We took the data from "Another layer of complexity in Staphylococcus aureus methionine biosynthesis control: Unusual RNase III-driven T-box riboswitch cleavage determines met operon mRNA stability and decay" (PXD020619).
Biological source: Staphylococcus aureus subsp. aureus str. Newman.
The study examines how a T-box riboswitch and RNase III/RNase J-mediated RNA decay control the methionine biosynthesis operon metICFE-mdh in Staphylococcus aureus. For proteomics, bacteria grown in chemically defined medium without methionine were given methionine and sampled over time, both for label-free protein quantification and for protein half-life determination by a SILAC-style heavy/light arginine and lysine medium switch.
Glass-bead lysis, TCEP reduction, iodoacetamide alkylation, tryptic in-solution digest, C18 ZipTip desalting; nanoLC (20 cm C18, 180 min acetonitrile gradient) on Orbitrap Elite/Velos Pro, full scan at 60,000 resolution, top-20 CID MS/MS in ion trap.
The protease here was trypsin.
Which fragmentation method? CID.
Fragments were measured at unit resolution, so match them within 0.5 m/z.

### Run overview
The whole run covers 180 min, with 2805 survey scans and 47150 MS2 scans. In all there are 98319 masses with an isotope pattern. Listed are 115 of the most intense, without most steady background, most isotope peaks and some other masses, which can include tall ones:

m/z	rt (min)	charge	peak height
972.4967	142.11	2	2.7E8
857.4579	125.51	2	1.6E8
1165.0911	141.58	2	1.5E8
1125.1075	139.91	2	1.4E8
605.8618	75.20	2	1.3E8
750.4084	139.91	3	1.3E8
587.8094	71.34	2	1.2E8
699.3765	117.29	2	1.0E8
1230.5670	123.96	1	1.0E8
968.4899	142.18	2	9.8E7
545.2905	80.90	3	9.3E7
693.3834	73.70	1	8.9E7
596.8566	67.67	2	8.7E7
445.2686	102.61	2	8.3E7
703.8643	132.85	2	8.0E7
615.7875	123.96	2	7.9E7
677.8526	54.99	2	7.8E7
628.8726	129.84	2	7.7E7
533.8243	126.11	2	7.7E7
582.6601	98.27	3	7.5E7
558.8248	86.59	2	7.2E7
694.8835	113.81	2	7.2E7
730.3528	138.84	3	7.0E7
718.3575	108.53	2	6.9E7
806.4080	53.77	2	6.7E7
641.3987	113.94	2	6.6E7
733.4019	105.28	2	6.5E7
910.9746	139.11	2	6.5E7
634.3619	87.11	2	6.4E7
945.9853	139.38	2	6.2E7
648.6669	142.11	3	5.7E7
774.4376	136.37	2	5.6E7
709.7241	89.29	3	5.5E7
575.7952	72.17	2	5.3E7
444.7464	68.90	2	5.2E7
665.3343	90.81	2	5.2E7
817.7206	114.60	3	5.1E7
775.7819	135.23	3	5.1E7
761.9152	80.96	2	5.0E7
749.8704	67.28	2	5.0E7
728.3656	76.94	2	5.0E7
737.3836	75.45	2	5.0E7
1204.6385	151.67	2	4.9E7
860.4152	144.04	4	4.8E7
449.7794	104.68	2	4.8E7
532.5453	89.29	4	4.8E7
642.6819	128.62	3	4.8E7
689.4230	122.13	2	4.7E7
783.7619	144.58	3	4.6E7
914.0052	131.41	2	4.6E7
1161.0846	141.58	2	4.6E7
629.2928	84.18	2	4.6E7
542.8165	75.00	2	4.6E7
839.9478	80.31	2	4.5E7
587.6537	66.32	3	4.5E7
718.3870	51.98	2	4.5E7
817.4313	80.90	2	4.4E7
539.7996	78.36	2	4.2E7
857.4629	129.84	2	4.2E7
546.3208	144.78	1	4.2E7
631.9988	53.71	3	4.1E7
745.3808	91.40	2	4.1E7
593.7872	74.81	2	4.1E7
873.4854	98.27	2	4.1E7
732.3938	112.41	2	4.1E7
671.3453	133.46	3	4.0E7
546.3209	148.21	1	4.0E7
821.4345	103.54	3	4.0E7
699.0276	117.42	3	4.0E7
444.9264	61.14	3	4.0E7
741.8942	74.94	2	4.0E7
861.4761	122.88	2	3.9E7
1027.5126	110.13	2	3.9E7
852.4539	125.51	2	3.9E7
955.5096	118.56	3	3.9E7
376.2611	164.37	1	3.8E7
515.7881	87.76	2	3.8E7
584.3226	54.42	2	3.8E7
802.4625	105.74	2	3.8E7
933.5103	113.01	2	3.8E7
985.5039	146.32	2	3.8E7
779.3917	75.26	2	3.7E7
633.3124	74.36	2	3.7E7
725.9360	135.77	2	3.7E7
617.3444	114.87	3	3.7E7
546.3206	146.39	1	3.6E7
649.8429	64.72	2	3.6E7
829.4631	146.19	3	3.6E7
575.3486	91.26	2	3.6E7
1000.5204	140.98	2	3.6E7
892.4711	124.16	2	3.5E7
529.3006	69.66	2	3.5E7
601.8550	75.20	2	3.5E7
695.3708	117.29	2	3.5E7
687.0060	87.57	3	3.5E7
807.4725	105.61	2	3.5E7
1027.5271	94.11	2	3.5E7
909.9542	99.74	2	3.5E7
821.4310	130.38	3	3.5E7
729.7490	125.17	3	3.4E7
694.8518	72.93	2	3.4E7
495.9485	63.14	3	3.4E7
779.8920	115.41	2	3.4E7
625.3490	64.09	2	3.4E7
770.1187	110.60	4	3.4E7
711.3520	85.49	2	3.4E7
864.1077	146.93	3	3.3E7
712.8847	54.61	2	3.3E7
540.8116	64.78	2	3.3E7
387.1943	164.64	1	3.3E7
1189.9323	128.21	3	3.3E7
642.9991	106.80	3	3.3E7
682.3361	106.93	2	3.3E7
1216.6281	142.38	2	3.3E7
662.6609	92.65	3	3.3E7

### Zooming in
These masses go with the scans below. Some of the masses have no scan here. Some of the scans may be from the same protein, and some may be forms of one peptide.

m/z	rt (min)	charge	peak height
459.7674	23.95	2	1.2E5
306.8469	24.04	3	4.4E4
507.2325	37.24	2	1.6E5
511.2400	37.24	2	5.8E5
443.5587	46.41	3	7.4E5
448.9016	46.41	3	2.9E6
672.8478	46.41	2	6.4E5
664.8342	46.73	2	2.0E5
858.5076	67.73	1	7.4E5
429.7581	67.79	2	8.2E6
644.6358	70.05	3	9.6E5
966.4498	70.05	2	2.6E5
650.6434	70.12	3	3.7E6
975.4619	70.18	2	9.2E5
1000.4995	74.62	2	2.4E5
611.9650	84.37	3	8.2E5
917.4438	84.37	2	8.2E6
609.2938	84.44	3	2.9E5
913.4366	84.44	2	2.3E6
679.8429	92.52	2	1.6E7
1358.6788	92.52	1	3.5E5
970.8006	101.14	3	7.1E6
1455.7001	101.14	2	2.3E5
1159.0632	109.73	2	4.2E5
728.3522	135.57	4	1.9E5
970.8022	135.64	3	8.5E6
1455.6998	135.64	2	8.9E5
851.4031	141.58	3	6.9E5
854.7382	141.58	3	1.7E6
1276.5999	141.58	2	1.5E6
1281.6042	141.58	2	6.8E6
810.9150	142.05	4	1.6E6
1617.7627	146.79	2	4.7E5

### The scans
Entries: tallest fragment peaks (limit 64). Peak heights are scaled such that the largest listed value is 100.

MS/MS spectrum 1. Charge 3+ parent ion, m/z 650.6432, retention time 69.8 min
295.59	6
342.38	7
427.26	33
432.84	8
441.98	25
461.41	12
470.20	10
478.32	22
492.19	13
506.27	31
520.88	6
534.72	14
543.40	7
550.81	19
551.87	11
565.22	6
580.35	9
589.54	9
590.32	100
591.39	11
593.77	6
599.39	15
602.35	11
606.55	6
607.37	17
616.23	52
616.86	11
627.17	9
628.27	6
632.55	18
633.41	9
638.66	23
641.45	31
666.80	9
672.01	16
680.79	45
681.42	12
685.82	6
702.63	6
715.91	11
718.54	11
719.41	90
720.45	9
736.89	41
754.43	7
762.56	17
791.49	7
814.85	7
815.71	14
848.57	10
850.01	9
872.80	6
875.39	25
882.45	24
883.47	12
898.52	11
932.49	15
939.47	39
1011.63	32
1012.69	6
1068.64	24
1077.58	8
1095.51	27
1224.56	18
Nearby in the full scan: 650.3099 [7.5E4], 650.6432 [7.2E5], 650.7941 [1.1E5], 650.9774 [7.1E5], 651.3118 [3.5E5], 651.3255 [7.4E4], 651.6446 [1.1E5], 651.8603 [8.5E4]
Peak annotations: 427.26 (y3), 441.98 (y6++), 478.32 (b4), 506.27 (b9++), 534.72 (b10++), 580.35 (y9++), 590.32 (y4), 591.39 (y4 M+1), 607.37 (b11-H2O++), 616.23 (b11++), 672.01 (b12-H2O++), 680.79 (b12++), 719.41 (y5), 720.45 (y5 M+1), 736.89 (y12++), 762.56 (b13++), 791.49 (b7), 848.57 (b8), 850.01 (y14-H2O++), 882.45 (y6), 898.52 (y15-H2O++), 939.47 (y7), 1011.63 (b9), 1012.69 (b9 M+1), 1068.64 (b10)
Interpretation: K[+8.0142]PPFPTDGYGYEYNQR[+10.0083]
Match probability: 99%

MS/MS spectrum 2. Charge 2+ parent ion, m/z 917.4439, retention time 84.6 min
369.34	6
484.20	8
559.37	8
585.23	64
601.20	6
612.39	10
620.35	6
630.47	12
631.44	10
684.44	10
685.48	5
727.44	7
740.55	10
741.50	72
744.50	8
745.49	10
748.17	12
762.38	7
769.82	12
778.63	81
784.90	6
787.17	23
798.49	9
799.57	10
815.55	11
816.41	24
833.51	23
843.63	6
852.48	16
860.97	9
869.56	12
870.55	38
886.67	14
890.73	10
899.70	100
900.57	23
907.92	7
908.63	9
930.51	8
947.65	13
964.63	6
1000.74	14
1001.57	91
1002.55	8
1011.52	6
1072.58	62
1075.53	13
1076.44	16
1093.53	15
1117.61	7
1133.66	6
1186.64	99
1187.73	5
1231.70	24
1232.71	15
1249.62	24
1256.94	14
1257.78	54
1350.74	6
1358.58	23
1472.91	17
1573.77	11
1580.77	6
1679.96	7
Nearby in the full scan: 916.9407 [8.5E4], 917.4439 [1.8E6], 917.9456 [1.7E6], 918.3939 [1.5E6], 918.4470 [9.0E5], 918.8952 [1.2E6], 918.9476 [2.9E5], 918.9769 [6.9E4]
Peak annotations: 369.34 (y3), 484.20 (y4), 559.37 (b5-H2O), 585.23 (y5), 630.47 (b6-H2O), 684.44 (y6), 685.48 (y6 M+1), 741.50 (y7), 744.50 (b7-H2O), 745.49 (b7-NH3), 762.38 (b7), 778.63 (y15-H2O++), 815.55 (b8-H2O), 816.41 (b8-NH3), 833.51 (b8), 860.97 (y16++), 870.55 (y8), 908.63 (precursor-H2O++), 964.63 (b9), 1001.57 (y9), 1002.55 (y9 M+1), 1072.58 (y10), 1075.53 (b10-H2O), 1093.53 (b10), 1133.66 (b11-NH3), 1186.64 (y11), 1187.73 (y11 M+1), 1231.70 (b12-H2O), 1232.71 (b12-H2O M+1), 1249.62 (b12), 1257.78 (y12), 1350.74 (b13), 1358.58 (y13), 1472.91 (y14), 1573.77 (y15), 1580.77 (b15), 1679.96 (b16)
Interpretation: IFTNTANAMEGVTDDVK[+8.0142]
Match probability: 99%

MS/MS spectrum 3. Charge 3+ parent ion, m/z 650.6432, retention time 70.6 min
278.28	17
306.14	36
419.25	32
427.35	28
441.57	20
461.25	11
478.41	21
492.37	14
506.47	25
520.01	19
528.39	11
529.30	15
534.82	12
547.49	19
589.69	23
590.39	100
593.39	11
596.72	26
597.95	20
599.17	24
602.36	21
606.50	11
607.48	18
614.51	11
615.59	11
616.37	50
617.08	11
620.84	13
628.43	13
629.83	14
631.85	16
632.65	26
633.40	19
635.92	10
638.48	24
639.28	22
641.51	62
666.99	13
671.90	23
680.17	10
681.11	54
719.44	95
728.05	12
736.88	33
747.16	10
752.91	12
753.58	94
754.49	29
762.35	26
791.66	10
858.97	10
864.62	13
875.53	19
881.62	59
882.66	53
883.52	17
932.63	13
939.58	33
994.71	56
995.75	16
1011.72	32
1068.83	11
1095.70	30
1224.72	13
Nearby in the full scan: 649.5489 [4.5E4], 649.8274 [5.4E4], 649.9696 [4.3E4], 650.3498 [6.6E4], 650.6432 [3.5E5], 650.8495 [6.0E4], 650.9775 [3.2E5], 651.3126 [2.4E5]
Same precursor as scan 1. The peaks in common include scan 1's b10++, b11++, b12++, y3, y4, y5, y7 and y12++.
Peak annotations: 427.35 (y3), 478.41 (b4), 506.47 (b9++), 534.82 (b10++), 547.49 (a5), 590.39 (y4), 607.48 (b11-H2O++), 616.37 (b11++), 671.90 (b12-H2O++), 681.11 (b12++), 719.44 (y5), 728.05 (y12-H2O++), 736.88 (y12++), 753.58 (b13-H2O++), 791.66 (b7), 858.97 (y14++), 939.58 (y7), 1011.72 (b9)
Interpretation: K[+8.0142]PPFPTDGYGYEYNQR[+10.0083]
Match probability: 99%

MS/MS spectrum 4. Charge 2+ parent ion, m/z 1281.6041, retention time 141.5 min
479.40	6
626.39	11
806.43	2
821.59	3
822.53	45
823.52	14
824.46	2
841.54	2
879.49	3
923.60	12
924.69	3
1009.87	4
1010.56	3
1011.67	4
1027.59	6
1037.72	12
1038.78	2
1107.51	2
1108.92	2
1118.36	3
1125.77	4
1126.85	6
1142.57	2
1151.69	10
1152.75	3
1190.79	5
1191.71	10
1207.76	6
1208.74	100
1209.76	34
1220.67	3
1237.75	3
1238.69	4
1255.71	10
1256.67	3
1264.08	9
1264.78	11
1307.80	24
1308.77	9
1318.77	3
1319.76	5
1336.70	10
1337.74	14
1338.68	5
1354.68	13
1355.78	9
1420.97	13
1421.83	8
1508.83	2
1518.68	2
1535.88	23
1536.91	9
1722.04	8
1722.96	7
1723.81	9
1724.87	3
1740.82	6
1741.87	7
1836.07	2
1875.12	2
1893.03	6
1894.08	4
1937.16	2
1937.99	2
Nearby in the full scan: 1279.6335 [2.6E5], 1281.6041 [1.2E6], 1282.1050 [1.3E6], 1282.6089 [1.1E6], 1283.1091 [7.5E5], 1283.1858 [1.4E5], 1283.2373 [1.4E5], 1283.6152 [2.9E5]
Peak annotations: 479.40 (y3), 626.39 (y4), 822.53 (y6), 841.54 (b7), 923.60 (y7), 924.69 (y7 M+1), 1010.56 (b8-NH3), 1011.67 (y17++), 1027.59 (b8), 1037.72 (y8), 1038.78 (y8 M+1), 1126.85 (y19++), 1142.57 (b9), 1151.69 (y9), 1152.75 (y9 M+1), 1190.79 (y10-H2O), 1191.71 (y10-NH3), 1208.74 (y10), 1209.76 (y10 M+1), 1237.75 (b10-H2O), 1238.69 (b10-NH3), 1255.71 (b10), 1256.67 (b10 M+1), 1307.80 (y11), 1308.77 (y11 M+1), 1336.70 (b11-H2O), 1337.74 (b11-NH3), 1338.68 (b11-NH3 M+1), 1354.68 (b11), 1355.78 (b11 M+1), 1420.97 (y12), 1421.83 (y12 M+1), 1508.83 (b13-NH3), 1535.88 (y13), 1536.91 (y13 M+1), 1722.04 (y14), 1723.81 (b15-NH3), 1724.87 (b15-NH3 M+1), 1740.82 (b15), 1741.87 (b15 M+1), 1836.07 (y15), 1875.12 (y16-H2O), 1893.03 (y16), 1894.08 (y16 M+1)
Interpretation: FYTEEGNWDLVGNNTPVFFFR[+10.0083]
Match probability: 99%

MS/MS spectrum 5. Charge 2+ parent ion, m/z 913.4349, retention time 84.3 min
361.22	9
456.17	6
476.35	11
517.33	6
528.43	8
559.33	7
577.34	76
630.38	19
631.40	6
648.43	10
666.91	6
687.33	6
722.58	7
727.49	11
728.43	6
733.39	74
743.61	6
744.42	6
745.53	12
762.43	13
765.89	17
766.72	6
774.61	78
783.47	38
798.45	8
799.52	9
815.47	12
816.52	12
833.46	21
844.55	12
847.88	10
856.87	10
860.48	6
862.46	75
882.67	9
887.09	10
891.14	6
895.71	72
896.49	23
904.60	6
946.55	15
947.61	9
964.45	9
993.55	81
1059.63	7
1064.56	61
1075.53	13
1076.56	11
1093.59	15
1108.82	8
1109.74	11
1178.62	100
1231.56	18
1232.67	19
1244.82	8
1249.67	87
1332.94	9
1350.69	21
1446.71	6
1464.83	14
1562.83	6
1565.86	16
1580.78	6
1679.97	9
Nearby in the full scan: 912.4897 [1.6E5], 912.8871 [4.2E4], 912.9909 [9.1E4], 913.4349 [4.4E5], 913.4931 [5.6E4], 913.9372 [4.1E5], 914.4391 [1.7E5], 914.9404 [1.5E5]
Relative to scan 2, the neutral mass is about 8.02 Da lighter. Shared peaks include scan 2's b7, b8, b9, b10 and b15. Shifted by that mass: that scan's y3 to 361.22, y7 to 733.39, y8 to 862.46, y9 to 993.55, y10 to 1064.56.
Peak annotations: 361.22 (y3), 476.35 (b4 or y4), 577.34 (y5 or b5), 630.38 (b6-H2O), 648.43 (b6), 666.91 (y13-H2O++), 733.39 (y7), 745.53 (b7-NH3), 762.43 (b7), 774.61 (y15-H2O++), 783.47 (y15++), 815.47 (b8-H2O), 833.46 (b8), 844.55 (y8-H2O), 856.87 (y16++), 862.46 (y8), 904.60 (precursor-H2O++), 946.55 (b9-H2O), 947.61 (b9-H2O M+1), 964.45 (b9), 993.55 (y9), 1064.56 (y10), 1075.53 (b10-H2O), 1093.59 (b10), 1178.62 (y11), 1231.56 (b12-H2O or y12-H2O), 1232.67 (b12-NH3 or y12-NH3), 1249.67 (y12), 1350.69 (y13 or b13), 1446.71 (y14-H2O), 1464.83 (y14), 1562.83 (b15-H2O), 1565.86 (y15), 1580.78 (b15)
Interpretation: IFTNTANAMEGVTDDVK
Match probability: 99%

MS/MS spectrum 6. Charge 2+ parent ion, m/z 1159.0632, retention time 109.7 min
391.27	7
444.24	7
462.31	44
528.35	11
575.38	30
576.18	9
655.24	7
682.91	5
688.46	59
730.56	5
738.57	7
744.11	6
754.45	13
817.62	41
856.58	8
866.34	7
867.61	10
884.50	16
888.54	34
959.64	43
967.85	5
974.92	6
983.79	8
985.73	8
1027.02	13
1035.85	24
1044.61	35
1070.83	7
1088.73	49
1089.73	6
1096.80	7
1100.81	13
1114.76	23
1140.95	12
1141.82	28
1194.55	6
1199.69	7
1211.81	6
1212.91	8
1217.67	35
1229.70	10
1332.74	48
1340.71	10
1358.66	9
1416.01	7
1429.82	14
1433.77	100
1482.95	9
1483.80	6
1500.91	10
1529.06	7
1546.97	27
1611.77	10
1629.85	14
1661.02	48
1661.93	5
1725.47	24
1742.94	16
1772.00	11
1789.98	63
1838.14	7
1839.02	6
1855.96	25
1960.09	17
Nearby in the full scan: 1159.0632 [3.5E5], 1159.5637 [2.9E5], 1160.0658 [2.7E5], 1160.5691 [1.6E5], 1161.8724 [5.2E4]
Peak annotations: 391.27 (y3), 444.24 (y4-H2O), 462.31 (y4), 528.35 (b5), 575.38 (y5), 576.18 (y5 M+1), 688.46 (y6), 754.45 (b7-NH3), 817.62 (y7), 856.58 (a8), 867.61 (b8-NH3), 884.50 (b8), 888.54 (y8), 959.64 (y9), 967.85 (b9-H2O), 985.73 (b9), 1035.85 (y19-H2O++), 1044.61 (y19++), 1070.83 (y10-H2O), 1088.73 (y10), 1089.73 (y10 M+1), 1100.81 (b10), 1199.69 (y11-H2O), 1211.81 (b11-H2O), 1217.67 (y11), 1229.70 (b11), 1332.74 (y12), 1340.71 (b12-H2O), 1358.66 (b12), 1429.82 (b13), 1433.77 (y13), 1482.95 (b14-H2O), 1500.91 (b14), 1529.06 (y14-H2O), 1546.97 (y14), 1611.77 (b15-H2O), 1629.85 (b15), 1661.02 (y15), 1661.93 (y15 M+1), 1742.94 (b16), 1772.00 (y16-H2O), 1789.98 (y16), 1838.14 (b17-H2O), 1855.96 (b17), 1960.09 (y18)
Interpretation: TQQGIENLTDEEAAEIIATDR
Match probability: 99%

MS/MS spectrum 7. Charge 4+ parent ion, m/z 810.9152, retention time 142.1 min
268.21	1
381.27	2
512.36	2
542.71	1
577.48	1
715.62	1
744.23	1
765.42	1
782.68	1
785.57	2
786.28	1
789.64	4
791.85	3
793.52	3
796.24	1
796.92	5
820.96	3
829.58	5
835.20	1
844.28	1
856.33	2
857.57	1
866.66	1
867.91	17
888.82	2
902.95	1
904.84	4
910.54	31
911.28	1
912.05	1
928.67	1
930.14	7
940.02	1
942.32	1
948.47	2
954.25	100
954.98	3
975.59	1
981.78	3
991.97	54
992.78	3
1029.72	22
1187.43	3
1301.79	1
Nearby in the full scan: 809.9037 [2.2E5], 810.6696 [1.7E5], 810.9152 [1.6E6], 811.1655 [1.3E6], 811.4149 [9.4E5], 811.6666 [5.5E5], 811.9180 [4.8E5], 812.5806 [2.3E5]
Peak annotations: 789.64 (y6), 791.85 (y18+++), 829.58 (y19+++), 867.91 (y20+++), 910.54 (y21+++), 954.25 (y22+++), 991.97 (y23+++), 1029.72 (y24+++), 1187.43 (y18++)
Interpretation: GPLLMQDIYFLEQMSQFDR[+10.0083]EVIPER[+10.0083]R[+10.0083]
Match probability: 90%

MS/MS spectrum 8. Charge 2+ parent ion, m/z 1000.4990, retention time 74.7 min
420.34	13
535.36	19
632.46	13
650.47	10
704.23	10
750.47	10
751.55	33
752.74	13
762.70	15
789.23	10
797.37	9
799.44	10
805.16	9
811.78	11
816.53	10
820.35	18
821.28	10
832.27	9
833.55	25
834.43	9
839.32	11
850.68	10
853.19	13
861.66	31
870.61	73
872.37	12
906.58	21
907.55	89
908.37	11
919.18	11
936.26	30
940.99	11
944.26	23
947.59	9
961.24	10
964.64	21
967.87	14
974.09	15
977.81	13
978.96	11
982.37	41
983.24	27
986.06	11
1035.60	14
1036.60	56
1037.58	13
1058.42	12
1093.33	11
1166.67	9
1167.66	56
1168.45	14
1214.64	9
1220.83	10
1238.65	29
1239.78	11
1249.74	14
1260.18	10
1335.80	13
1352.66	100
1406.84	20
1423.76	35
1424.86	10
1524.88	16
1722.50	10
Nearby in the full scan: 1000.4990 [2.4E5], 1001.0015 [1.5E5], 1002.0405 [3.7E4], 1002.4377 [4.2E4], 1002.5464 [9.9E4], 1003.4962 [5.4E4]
Compared with scan 2, the neutral mass is about 166.11 Da heavier. The peaks in common include that scan's b8, b9 and b12. Shifted by that mass: that scan's y3 to 535.36 (y4 here), y4 to 650.47 (y5 here), y5 to 751.55 (y6 here), y6 to 850.68 (y7 here), y7 to 907.55 (y8 here).
Peak annotations: 420.34 (y3), 535.36 (y4), 632.46 (y5-H2O), 650.47 (y5), 751.55 (y6), 752.74 (y6 M+1), 762.70 (b7 or y14++), 816.53 (b8-NH3), 833.55 (b8), 834.43 (b8 M+1), 850.68 (y7), 861.66 (y16-H2O++), 870.61 (y16++), 907.55 (y8), 908.37 (y8 M+1), 944.26 (y17++), 947.59 (b9-NH3), 964.64 (b9), 1036.60 (y9), 1037.58 (y9 M+1), 1167.66 (y10), 1238.65 (y11), 1239.78 (y11 M+1), 1249.74 (b12), 1335.80 (y12-NH3), 1352.66 (y12), 1406.84 (y13-NH3), 1423.76 (y13), 1424.86 (y13 M+1), 1524.88 (y14)
Interpretation: IFTNTANAMEGVTDDVK[+8.0142]R[+10.0083]
Match probability: 99%

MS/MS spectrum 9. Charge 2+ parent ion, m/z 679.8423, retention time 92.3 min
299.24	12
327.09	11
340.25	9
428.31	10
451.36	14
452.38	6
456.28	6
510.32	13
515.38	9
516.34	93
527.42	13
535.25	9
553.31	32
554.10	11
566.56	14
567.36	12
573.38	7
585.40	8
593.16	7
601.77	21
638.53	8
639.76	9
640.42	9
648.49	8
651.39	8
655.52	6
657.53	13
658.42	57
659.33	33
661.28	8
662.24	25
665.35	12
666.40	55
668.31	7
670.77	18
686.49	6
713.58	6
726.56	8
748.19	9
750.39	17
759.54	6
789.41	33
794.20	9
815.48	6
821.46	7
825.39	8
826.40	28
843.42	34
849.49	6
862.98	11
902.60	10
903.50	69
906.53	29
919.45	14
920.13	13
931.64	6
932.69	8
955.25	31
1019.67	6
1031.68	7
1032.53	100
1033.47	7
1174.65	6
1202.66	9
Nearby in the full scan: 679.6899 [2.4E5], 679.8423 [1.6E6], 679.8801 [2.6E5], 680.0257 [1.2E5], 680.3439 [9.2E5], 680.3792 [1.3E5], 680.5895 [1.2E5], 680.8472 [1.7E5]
Peak annotations: 299.24 (a4), 428.31 (a5), 456.28 (b5), 516.34 (y4), 553.31 (b6-NH3), 573.38 (y9++), 601.77 (y10++), 651.39 (y11++), 655.52 (a7), 665.35 (b7-H2O), 666.40 (b7-NH3), 670.77 (precursor-H2O++), 789.41 (y6), 815.48 (a8), 825.39 (b8-H2O), 826.40 (b8-NH3), 843.42 (b8), 903.50 (y7), 1032.53 (y8), 1033.47 (y8 M+1), 1174.65 (b11), 1202.66 (y10)
Interpretation: GVGIENIC[+57.0215]PFSR[+10.0083]
Match probability: 99%

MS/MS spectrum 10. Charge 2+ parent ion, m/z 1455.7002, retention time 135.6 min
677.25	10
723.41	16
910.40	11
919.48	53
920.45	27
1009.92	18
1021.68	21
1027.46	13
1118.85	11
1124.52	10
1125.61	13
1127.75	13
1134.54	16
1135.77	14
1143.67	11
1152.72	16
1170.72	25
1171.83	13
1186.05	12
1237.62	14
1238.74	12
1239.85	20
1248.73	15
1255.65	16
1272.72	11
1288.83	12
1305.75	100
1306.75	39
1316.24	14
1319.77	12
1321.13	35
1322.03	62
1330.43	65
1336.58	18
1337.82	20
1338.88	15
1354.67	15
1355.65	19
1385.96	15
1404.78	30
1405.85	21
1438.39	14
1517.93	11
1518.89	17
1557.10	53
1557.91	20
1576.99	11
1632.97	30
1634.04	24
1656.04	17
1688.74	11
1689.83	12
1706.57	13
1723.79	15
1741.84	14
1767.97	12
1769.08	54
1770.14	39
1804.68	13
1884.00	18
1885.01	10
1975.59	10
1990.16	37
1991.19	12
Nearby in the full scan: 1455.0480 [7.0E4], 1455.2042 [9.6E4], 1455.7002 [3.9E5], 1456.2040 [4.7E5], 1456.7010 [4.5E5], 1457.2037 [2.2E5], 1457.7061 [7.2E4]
Relative to scan 4, the neutral mass is about 348.19 Da heavier. Shared peaks include that scan's b8, b10 and b11. Shifted by that mass: that scan's y6 to 1170.72 (y9 here), y8 to 1385.96 (y11 here), y10 to 1557.10 (y13 here), y11 to 1656.04 (y14 here), y12 to 1769.08 (y15 here).
Peak annotations: 1027.46 (b8), 1124.52 (b9-H2O), 1125.61 (b9-NH3), 1152.72 (y9-H2O), 1170.72 (y9), 1171.83 (y9 M+1), 1237.62 (b10-H2O), 1238.74 (b10-H2O M+1), 1255.65 (b10), 1330.43 (b22++), 1336.58 (b11-H2O), 1337.82 (b11-NH3), 1338.88 (b11-NH3 M+1), 1354.67 (b11), 1385.96 (y11), 1557.10 (y13), 1557.91 (y13 M+1), 1656.04 (y14), 1723.79 (b15-NH3), 1769.08 (y15), 1770.14 (y15 M+1), 1884.00 (y16), 1885.01 (y16 M+1)
Interpretation: FYTEEGNWDLVGNNTPVFFFR[+10.0083]DPK[+8.0142]
Match probability: 90%

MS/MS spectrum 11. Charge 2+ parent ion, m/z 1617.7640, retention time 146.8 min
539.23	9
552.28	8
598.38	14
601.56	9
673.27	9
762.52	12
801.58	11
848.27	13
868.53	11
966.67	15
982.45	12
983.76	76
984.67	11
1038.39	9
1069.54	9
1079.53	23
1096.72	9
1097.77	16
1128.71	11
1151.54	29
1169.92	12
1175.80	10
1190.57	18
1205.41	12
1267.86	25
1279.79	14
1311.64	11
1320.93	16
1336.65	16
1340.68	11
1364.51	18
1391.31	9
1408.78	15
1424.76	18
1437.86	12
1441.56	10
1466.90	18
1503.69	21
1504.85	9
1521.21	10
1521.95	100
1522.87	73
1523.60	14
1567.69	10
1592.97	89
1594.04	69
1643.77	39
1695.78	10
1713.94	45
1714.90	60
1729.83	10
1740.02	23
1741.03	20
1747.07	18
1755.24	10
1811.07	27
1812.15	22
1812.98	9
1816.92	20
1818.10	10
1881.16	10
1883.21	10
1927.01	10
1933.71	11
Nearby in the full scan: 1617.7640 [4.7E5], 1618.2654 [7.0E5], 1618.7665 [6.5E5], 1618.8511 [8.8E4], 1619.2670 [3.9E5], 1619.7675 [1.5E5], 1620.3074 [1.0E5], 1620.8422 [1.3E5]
Peak annotations: 601.56 (y5), 868.53 (y8-H2O), 966.67 (y9-NH3), 983.76 (y9), 984.67 (y9 M+1), 1079.53 (b9-NH3), 1096.72 (y10 or b9), 1336.65 (b11-NH3), 1424.76 (b12 or y13), 1521.95 (y14), 1522.87 (y14 M+1), 1592.97 (y15), 1594.04 (y15 M+1), 1695.78 (b15-H2O), 1713.94 (b15), 1740.02 (y16), 1741.03 (y16 M+1), 1811.07 (y17), 1812.15 (y17 M+1)
Interpretation: NPDNYFMDVEQAAFAPTNIIPGLDFSPDK[+8.0142]
Match probability: 90%

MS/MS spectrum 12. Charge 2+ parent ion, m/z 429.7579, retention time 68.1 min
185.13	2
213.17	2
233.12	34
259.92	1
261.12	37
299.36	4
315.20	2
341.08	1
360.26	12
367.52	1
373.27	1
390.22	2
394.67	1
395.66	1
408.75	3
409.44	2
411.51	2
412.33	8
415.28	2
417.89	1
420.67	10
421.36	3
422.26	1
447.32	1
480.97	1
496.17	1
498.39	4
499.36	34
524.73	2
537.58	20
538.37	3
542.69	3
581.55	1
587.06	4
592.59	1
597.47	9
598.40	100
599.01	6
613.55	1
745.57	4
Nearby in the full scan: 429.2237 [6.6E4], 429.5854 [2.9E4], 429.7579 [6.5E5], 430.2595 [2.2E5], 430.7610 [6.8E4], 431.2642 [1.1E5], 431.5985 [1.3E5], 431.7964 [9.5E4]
Peak annotations: 233.12 (a2), 261.12 (b2), 299.36 (y2), 360.26 (b3), 412.33 (y3), 420.67 (precursor-H2O++), 499.36 (y4), 598.40 (y5), 745.57 (y6)
Interpretation: LFVSLNR[+10.0083]
Match probability: 99%

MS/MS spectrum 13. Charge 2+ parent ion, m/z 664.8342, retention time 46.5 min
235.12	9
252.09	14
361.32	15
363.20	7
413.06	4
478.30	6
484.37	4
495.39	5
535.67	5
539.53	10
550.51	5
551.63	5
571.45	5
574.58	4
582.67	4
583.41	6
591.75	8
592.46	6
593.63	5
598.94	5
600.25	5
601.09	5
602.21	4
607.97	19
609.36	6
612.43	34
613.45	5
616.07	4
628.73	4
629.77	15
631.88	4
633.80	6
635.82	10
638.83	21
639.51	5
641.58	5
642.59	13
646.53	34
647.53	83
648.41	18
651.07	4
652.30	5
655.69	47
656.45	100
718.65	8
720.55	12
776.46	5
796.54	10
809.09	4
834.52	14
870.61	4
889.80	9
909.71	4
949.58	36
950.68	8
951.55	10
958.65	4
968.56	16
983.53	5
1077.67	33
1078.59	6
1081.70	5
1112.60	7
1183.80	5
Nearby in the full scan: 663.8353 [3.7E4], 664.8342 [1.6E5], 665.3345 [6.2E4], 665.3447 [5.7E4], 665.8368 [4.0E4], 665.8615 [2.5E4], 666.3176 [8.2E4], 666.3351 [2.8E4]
Peak annotations: 235.12 (b2-NH3), 252.09 (b2), 361.32 (y3), 363.20 (b3-NH3), 478.30 (b4-NH3), 495.39 (b4), 539.53 (y9++), 607.97 (y10++), 609.36 (b5), 655.69 (precursor-H2O++), 720.55 (y6), 834.52 (y7), 949.58 (y8), 950.68 (y8 M+1), 951.55 (b8-NH3), 968.56 (b8), 1077.67 (y9), 1078.59 (y9 M+1), 1081.70 (b9)
Interpretation: NHKDNPFDLTK
Match probability: 99%

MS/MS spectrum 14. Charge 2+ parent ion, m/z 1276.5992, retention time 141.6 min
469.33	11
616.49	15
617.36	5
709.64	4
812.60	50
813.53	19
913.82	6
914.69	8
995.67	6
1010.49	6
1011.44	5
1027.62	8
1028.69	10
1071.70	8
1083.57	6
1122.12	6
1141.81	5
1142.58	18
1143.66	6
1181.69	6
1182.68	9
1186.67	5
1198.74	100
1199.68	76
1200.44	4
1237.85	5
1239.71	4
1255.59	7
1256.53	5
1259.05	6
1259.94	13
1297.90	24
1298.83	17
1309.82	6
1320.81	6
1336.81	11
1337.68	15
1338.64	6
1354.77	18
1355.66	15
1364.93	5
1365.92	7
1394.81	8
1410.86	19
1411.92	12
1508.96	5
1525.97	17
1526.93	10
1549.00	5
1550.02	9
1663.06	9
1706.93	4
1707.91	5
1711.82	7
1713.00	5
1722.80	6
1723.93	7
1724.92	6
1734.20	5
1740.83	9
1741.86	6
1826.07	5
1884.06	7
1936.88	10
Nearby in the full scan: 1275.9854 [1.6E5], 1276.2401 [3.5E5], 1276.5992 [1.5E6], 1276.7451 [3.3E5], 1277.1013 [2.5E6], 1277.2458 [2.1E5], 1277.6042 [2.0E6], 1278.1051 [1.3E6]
Compared with scan 4, this peptide measures about 10.01 Da lighter. Recurring here: that scan's b9, b10, b11 and b15. Moved by the same mass: scan 4's y3 to 469.33, y4 to 616.49, y6 to 812.60, y9 to 1141.81, y10 to 1198.74.
Peak annotations: 469.33 (y3), 616.49 (y4), 617.36 (y4 M+1), 812.60 (y6), 1010.49 (b8-NH3), 1011.44 (b8-NH3 M+1), 1027.62 (y8 or b8), 1141.81 (y9), 1142.58 (b9), 1143.66 (b9 M+1), 1181.69 (y10-NH3), 1198.74 (y10), 1199.68 (y10 M+1), 1237.85 (b10-H2O), 1255.59 (b10), 1256.53 (b10 M+1), 1297.90 (y11), 1298.83 (y11 M+1), 1336.81 (b11-H2O), 1337.68 (b11-NH3), 1338.64 (b11-NH3 M+1), 1354.77 (b11), 1355.66 (b11 M+1), 1394.81 (b12-NH3), 1410.86 (y12), 1411.92 (y12 M+1), 1525.97 (y13), 1526.93 (y13 M+1), 1711.82 (y14), 1722.80 (b15-H2O), 1723.93 (b15-NH3), 1724.92 (b15-NH3 M+1), 1740.83 (b15), 1741.86 (b15 M+1), 1826.07 (y15), 1936.88 (b17)
Interpretation: FYTEEGNWDLVGNNTPVFFFR
Match probability: 99%

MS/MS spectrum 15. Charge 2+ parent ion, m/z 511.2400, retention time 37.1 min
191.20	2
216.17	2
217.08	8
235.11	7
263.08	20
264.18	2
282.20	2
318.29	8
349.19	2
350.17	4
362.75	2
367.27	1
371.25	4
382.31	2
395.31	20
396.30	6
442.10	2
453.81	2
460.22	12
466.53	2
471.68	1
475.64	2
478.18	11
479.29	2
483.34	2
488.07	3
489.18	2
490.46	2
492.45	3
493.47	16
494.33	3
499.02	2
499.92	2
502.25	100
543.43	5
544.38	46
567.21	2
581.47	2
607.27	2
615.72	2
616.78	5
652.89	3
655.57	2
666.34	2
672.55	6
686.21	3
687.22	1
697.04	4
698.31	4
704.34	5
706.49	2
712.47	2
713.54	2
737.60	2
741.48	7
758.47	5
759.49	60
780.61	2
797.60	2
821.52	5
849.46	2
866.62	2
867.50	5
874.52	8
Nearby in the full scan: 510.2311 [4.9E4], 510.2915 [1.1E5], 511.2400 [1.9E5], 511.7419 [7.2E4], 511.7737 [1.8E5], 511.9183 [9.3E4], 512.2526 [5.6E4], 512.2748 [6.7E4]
Peak annotations: 235.11 (a2), 263.08 (b2), 318.29 (y2), 350.17 (b3), 460.22 (b4-H2O), 478.18 (b4), 479.29 (b4 M+1), 502.25 (precursor-H2O++), 544.38 (y4), 672.55 (y5), 704.34 (b6), 741.48 (y6-H2O), 759.49 (y6), 849.46 (b7-H2O), 867.50 (b7), 874.52 (y7)
Interpretation: FDSQPEYK[+8.0142]
Match probability: 99%

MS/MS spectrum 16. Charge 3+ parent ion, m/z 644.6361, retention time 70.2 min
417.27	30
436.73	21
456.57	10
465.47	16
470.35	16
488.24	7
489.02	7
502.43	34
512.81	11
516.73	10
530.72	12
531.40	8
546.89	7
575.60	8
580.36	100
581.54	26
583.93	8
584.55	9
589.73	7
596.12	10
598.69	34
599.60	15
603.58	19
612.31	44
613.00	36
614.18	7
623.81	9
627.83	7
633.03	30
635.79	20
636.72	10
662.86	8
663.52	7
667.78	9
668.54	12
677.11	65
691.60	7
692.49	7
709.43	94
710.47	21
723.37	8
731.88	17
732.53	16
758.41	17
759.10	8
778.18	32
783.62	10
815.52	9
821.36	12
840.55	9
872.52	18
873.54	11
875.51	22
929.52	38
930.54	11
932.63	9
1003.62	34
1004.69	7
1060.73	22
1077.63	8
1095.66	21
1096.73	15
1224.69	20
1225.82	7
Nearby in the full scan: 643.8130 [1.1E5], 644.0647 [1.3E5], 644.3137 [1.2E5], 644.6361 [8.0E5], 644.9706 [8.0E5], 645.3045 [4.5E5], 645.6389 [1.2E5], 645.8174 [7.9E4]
Peak annotations: 417.27 (y3), 465.47 (y7++), 470.35 (b4), 502.43 (b9++), 530.72 (b10++), 546.89 (y8++), 575.60 (y9++), 580.36 (y4), 581.54 (y4 M+1), 603.58 (b11-H2O++), 612.31 (b11++), 633.03 (y10++), 677.11 (b12++), 709.43 (y5), 710.47 (y5 M+1), 731.88 (y12++), 758.41 (b13++), 783.62 (b7), 815.52 (b14++), 840.55 (b8), 872.52 (y6), 873.54 (y6 M+1), 929.52 (y7), 930.54 (y7 M+1), 1003.62 (b9), 1004.69 (b9 M+1), 1060.73 (b10)
Interpretation: KPPFPTDGYGYEYNQR
Match probability: 99%

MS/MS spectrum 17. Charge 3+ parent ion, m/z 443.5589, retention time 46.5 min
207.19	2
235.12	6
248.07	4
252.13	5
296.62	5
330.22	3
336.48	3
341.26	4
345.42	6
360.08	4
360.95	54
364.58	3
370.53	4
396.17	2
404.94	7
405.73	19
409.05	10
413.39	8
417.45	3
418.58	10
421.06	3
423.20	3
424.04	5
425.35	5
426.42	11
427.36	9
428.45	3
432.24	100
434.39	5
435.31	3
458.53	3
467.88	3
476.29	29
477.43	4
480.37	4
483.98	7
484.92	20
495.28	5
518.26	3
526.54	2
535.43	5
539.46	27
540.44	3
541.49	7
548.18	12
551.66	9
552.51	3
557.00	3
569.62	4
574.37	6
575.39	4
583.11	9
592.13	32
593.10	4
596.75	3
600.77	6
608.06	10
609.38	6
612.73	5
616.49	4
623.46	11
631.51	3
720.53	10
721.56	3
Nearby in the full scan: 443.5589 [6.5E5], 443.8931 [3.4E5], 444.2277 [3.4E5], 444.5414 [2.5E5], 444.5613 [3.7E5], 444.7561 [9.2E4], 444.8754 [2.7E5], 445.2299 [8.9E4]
The same neutral mass as scan 13, in a different charge state and at about the same time. Recurring here: scan 13's b2, b4, b5, y6, y9++ and y10++.
Peak annotations: 252.13 (b2), 360.95 (y6++), 405.73 (y10+++), 409.05 (y7-H2O++), 476.29 (y4), 477.43 (y4 M+1), 484.92 (b8++), 495.28 (b4), 539.46 (y9++), 583.11 (b10-H2O++), 592.13 (b10++), 608.06 (y10++), 609.38 (b5), 623.46 (y5), 720.53 (y6), 721.56 (y6 M+1)
Interpretation: NHKDNPFDLTK
Match probability: 99%

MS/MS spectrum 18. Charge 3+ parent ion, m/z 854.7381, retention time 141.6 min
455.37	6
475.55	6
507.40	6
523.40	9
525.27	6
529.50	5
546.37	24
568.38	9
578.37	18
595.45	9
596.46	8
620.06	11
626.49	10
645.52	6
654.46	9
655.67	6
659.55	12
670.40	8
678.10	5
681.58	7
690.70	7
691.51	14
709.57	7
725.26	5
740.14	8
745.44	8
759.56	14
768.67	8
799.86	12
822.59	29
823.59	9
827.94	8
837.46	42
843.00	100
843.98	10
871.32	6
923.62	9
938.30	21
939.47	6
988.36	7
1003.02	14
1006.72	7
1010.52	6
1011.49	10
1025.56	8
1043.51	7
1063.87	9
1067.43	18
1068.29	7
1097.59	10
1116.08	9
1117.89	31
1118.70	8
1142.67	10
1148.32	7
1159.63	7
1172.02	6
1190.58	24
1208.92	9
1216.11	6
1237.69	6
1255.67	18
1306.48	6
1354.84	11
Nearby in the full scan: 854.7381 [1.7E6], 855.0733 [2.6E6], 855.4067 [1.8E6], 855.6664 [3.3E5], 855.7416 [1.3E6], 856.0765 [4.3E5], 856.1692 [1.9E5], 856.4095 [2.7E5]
Same neutral mass as scan 4, in a different charge state and at about the same time. The peaks in common include scan 4's b9, b10, b11, y4, y6, y7 and y17++.
Peak annotations: 523.40 (b4-H2O), 626.49 (y4), 645.52 (y11-H2O++), 654.46 (y11++), 670.40 (b5), 678.10 (b11++), 759.56 (y13-H2O++), 768.67 (y13++), 822.59 (y6), 823.59 (y6 M+1), 923.62 (y7), 938.30 (y16-H2O++), 1010.52 (b8-NH3), 1011.49 (y17++), 1116.08 (b19++), 1117.89 (y19-H2O++), 1142.67 (b9), 1237.69 (b10-H2O), 1255.67 (b10), 1354.84 (b11)
Interpretation: FYTEEGNWDLVGNNTPVFFFR[+10.0083]
Match probability: 99%

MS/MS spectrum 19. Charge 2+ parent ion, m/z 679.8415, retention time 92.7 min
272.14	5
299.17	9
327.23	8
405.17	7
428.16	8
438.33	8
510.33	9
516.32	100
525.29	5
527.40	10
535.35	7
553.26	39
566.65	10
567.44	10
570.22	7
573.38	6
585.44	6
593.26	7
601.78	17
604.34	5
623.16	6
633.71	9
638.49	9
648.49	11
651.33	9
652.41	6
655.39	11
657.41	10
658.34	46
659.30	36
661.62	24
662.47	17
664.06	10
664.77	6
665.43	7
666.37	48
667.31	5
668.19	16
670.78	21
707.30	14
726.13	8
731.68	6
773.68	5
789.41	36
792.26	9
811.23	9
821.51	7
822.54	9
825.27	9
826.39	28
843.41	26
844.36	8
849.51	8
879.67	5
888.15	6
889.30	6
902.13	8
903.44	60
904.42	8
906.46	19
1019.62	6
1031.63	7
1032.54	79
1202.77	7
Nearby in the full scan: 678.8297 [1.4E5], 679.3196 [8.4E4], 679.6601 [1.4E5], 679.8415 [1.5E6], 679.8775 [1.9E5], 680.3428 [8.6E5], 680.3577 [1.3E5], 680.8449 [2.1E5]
Same precursor as scan 9 and at about the same time. The peaks in common include scan 9's b8, y4, y6, y7, y8, y9++, y10++ and y11++.
Peak annotations: 272.14 (y2), 299.17 (a4), 327.23 (b4), 438.33 (b5-H2O), 516.32 (y4), 553.26 (b6-NH3), 570.22 (b6), 573.38 (y9++), 601.78 (y10++), 651.33 (y11++), 655.39 (a7), 658.34 (y5-H2O), 665.43 (b7-H2O), 666.37 (b7-NH3), 667.31 (b7-NH3 M+1), 670.78 (precursor-H2O++), 789.41 (y6), 826.39 (b8-NH3), 843.41 (b8), 844.36 (b8 M+1), 903.44 (y7), 904.42 (y7 M+1), 1032.54 (y8)
Interpretation: GVGIENIC[+57.0215]PFSR[+10.0083]
Match probability: 99%

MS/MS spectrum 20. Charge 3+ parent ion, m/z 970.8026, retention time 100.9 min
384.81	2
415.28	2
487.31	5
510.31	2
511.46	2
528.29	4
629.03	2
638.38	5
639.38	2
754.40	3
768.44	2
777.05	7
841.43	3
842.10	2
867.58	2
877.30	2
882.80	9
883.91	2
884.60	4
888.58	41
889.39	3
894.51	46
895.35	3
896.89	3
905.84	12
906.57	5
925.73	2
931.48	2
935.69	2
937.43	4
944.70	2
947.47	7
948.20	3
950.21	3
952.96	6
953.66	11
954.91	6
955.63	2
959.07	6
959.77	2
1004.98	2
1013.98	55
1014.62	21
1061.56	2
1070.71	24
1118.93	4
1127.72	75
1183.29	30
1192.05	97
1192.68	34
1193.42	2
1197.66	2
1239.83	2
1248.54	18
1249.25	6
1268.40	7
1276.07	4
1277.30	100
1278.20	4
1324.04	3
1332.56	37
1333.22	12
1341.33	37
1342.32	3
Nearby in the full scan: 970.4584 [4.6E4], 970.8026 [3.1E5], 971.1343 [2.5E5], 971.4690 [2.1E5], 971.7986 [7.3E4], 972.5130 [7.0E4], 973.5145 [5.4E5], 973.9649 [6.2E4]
Against scan 6, the neutral mass is about 593.27 Da heavier. The peaks in common include that scan's b5 and b8. Shifted by that mass, divided by the ion's charge: scan 6's y19++ to 1341.33 (y24++ here).
Peak annotations: 415.28 (b4), 487.31 (y4), 528.29 (b5), 754.40 (b7-NH3), 777.05 (y14++), 841.43 (y15++), 884.60 (b8), 894.51 (y24+++), 905.84 (y16++), 1013.98 (y18++), 1070.71 (y19++), 1127.72 (y20++), 1183.29 (y21-H2O++), 1192.05 (y21++), 1248.54 (y22++), 1277.30 (y23++), 1341.33 (y24++)
Interpretation: TQQGIENLTDEEAAEIIATDR[+10.0083]DSSQR[+10.0083]
Match probability: 99%

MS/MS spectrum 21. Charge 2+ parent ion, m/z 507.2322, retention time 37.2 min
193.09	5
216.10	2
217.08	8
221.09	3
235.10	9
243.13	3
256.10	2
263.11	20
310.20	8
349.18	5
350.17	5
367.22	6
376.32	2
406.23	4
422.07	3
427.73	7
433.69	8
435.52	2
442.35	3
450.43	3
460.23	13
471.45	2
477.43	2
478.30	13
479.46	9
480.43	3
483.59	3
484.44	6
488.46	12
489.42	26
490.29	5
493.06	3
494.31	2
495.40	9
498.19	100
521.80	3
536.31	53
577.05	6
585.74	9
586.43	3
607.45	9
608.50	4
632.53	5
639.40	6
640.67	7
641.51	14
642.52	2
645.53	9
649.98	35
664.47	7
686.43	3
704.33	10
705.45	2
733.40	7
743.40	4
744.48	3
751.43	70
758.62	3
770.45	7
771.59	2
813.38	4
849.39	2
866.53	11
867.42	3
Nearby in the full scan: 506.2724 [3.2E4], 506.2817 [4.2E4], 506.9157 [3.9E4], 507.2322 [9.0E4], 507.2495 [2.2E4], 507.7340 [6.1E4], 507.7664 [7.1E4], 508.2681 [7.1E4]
Compared with scan 15, the neutral mass is about 8.02 Da lighter. Shared peaks include scan 15's b2, b4, b6 and b7. Shifted by that mass: scan 15's y2 to 310.20, y4 to 536.31, y6 to 751.43, y7 to 866.53.
Peak annotations: 235.10 (a2), 263.11 (b2), 310.20 (y2), 460.23 (b4-H2O), 478.30 (b4), 498.19 (precursor-H2O++), 536.31 (y4), 704.33 (b6), 705.45 (b6 M+1), 733.40 (y6-H2O), 751.43 (y6), 866.53 (y7), 867.42 (b7)
Interpretation: FDSQPEYK
Match probability: 99%

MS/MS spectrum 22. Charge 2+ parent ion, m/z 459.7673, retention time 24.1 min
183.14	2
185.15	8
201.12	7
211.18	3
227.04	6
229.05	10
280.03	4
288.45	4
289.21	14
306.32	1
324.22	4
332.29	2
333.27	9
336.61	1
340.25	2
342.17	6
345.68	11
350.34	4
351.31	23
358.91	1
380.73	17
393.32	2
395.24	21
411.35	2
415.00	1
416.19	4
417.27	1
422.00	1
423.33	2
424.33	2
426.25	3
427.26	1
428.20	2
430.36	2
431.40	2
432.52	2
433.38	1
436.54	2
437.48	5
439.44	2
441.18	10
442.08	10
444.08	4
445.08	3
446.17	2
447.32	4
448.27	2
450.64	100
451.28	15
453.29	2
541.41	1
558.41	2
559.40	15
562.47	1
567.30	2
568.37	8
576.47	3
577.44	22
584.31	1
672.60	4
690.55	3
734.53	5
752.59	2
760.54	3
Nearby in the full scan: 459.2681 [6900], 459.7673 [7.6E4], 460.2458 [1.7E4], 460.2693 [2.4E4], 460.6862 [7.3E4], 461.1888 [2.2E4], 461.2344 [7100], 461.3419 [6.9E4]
Peak annotations: 185.15 (y1), 201.12 (a2), 211.18 (b2-H2O), 229.05 (b2), 289.21 (y4++), 324.22 (b3-H2O), 333.27 (y2-H2O), 342.17 (b3), 345.68 (y5++), 351.31 (y2), 395.24 (y6++), 439.44 (b4), 450.64 (precursor-H2O++), 559.40 (y4-H2O), 568.37 (b5), 577.44 (y4), 672.60 (y5-H2O), 690.55 (y5), 734.53 (b6)
Interpretation: EVIPER[+10.0083]R[+10.0083]
Match probability: 99%

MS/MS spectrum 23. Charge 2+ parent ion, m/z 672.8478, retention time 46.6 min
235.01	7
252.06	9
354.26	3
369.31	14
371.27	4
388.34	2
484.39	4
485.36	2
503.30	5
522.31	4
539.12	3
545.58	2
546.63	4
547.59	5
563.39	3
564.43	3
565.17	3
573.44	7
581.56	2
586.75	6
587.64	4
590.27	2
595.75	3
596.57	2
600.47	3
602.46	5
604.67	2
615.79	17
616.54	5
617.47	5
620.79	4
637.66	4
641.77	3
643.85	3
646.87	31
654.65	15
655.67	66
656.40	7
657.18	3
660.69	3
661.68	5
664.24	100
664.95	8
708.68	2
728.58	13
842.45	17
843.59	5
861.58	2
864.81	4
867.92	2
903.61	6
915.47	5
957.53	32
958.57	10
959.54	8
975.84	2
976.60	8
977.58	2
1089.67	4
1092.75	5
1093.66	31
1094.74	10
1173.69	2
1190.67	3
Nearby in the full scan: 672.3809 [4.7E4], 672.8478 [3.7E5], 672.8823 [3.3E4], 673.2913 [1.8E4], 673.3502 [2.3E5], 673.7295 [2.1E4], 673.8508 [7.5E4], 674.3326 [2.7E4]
Compared with scan 13, this peptide measures about 16.03 Da heavier. Recurring here: scan 13's b2. Shifted by that mass, divided by the ion's charge: scan 13's y9 to 1093.66, y10++ to 615.79.
Peak annotations: 235.01 (b2-NH3), 252.06 (b2), 369.31 (y3), 371.27 (b3-NH3), 388.34 (b3), 484.39 (y4), 503.30 (b4), 615.79 (y10++), 617.47 (b5), 664.24 (precursor-H2O++), 728.58 (y6), 842.45 (y7), 861.58 (b7), 957.53 (y8), 976.60 (b8), 977.58 (b8 M+1), 1089.67 (b9), 1093.66 (y9), 1094.74 (y9 M+1), 1173.69 (b10-NH3), 1190.67 (b10)
Interpretation: NHK[+8.0142]DNPFDLTK[+8.0142]
Match probability: 99%

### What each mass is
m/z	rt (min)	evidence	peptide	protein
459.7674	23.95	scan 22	EVIPER[+10.0083]R[+10.0083]	katA (or a close relative)
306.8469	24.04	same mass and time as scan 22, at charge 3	EVIPER[+10.0083]R[+10.0083]	katA (or a close relative)
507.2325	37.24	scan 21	FDSQPEYK	katA (or a close relative)
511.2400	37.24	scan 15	FDSQPEYK[+8.0142]	katA (or a close relative)
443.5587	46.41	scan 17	NHKDNPFDLTK	katA (or a close relative)
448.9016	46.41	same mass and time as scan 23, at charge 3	NHK[+8.0142]DNPFDLTK[+8.0142]	katA (or a close relative)
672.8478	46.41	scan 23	NHK[+8.0142]DNPFDLTK[+8.0142]	katA (or a close relative)
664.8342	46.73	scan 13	NHKDNPFDLTK	katA (or a close relative)
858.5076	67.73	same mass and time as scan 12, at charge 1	LFVSLNR[+10.0083]	katA (or a close relative)
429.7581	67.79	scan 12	LFVSLNR[+10.0083]	katA (or a close relative)
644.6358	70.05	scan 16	KPPFPTDGYGYEYNQR	katA (or a close relative)
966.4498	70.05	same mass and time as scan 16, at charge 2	KPPFPTDGYGYEYNQR	katA (or a close relative)
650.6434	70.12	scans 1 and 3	K[+8.0142]PPFPTDGYGYEYNQR[+10.0083]	katA (or a close relative)
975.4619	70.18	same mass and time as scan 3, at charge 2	K[+8.0142]PPFPTDGYGYEYNQR[+10.0083]	katA (or a close relative)
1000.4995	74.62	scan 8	IFTNTANAMEGVTDDVK[+8.0142]R[+10.0083]	katA
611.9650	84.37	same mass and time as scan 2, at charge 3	IFTNTANAMEGVTDDVK[+8.0142]	katA
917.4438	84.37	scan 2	IFTNTANAMEGVTDDVK[+8.0142]	katA
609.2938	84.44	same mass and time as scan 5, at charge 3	IFTNTANAMEGVTDDVK	katA
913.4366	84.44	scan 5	IFTNTANAMEGVTDDVK	katA
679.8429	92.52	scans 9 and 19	GVGIENIC[+57.0215]PFSR[+10.0083]	katA (or a close relative)
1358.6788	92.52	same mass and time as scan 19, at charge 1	GVGIENIC[+57.0215]PFSR[+10.0083]	katA (or a close relative)
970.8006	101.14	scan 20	TQQGIENLTDEEAAEIIATDR[+10.0083]DSSQR[+10.0083]	katA
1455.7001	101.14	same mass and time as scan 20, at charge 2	TQQGIENLTDEEAAEIIATDR[+10.0083]DSSQR[+10.0083]	katA
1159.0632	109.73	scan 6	TQQGIENLTDEEAAEIIATDR	katA
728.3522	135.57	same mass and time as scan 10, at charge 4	FYTEEGNWDLVGNNTPVFFFR[+10.0083]DPK[+8.0142]	katA (or a close relative)
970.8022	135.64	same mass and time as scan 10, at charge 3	FYTEEGNWDLVGNNTPVFFFR[+10.0083]DPK[+8.0142]	katA (or a close relative)
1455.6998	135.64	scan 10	FYTEEGNWDLVGNNTPVFFFR[+10.0083]DPK[+8.0142]	katA (or a close relative)
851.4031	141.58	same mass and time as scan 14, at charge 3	FYTEEGNWDLVGNNTPVFFFR	katA (or a close relative)
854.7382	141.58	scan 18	FYTEEGNWDLVGNNTPVFFFR[+10.0083]	katA (or a close relative)
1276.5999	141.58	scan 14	FYTEEGNWDLVGNNTPVFFFR	katA (or a close relative)
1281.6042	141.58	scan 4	FYTEEGNWDLVGNNTPVFFFR[+10.0083]	katA (or a close relative)
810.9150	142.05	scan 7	GPLLMQDIYFLEQMSQFDR[+10.0083]EVIPER[+10.0083]R[+10.0083]	katA (or a close relative)
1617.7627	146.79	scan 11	NPDNYFMDVEQAAFAPTNIIPGLDFSPDK[+8.0142]	katA

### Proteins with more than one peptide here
- Scans 1, 2, 3, 4, 5, 6, 7, 8, 9, 10, 11, 12, 13, 14, 15, 16, 17, 18, 19, 20, 21, 22 and 23: 14 peptides of Catalase (katA, Q99UE2). These scans cover residues 29-54, 117-147, 219-244, 272-282, 302-330, 361-372, 397-420 and 445-462 of its 505 residues. 9 of the peptides could also come from a close relative.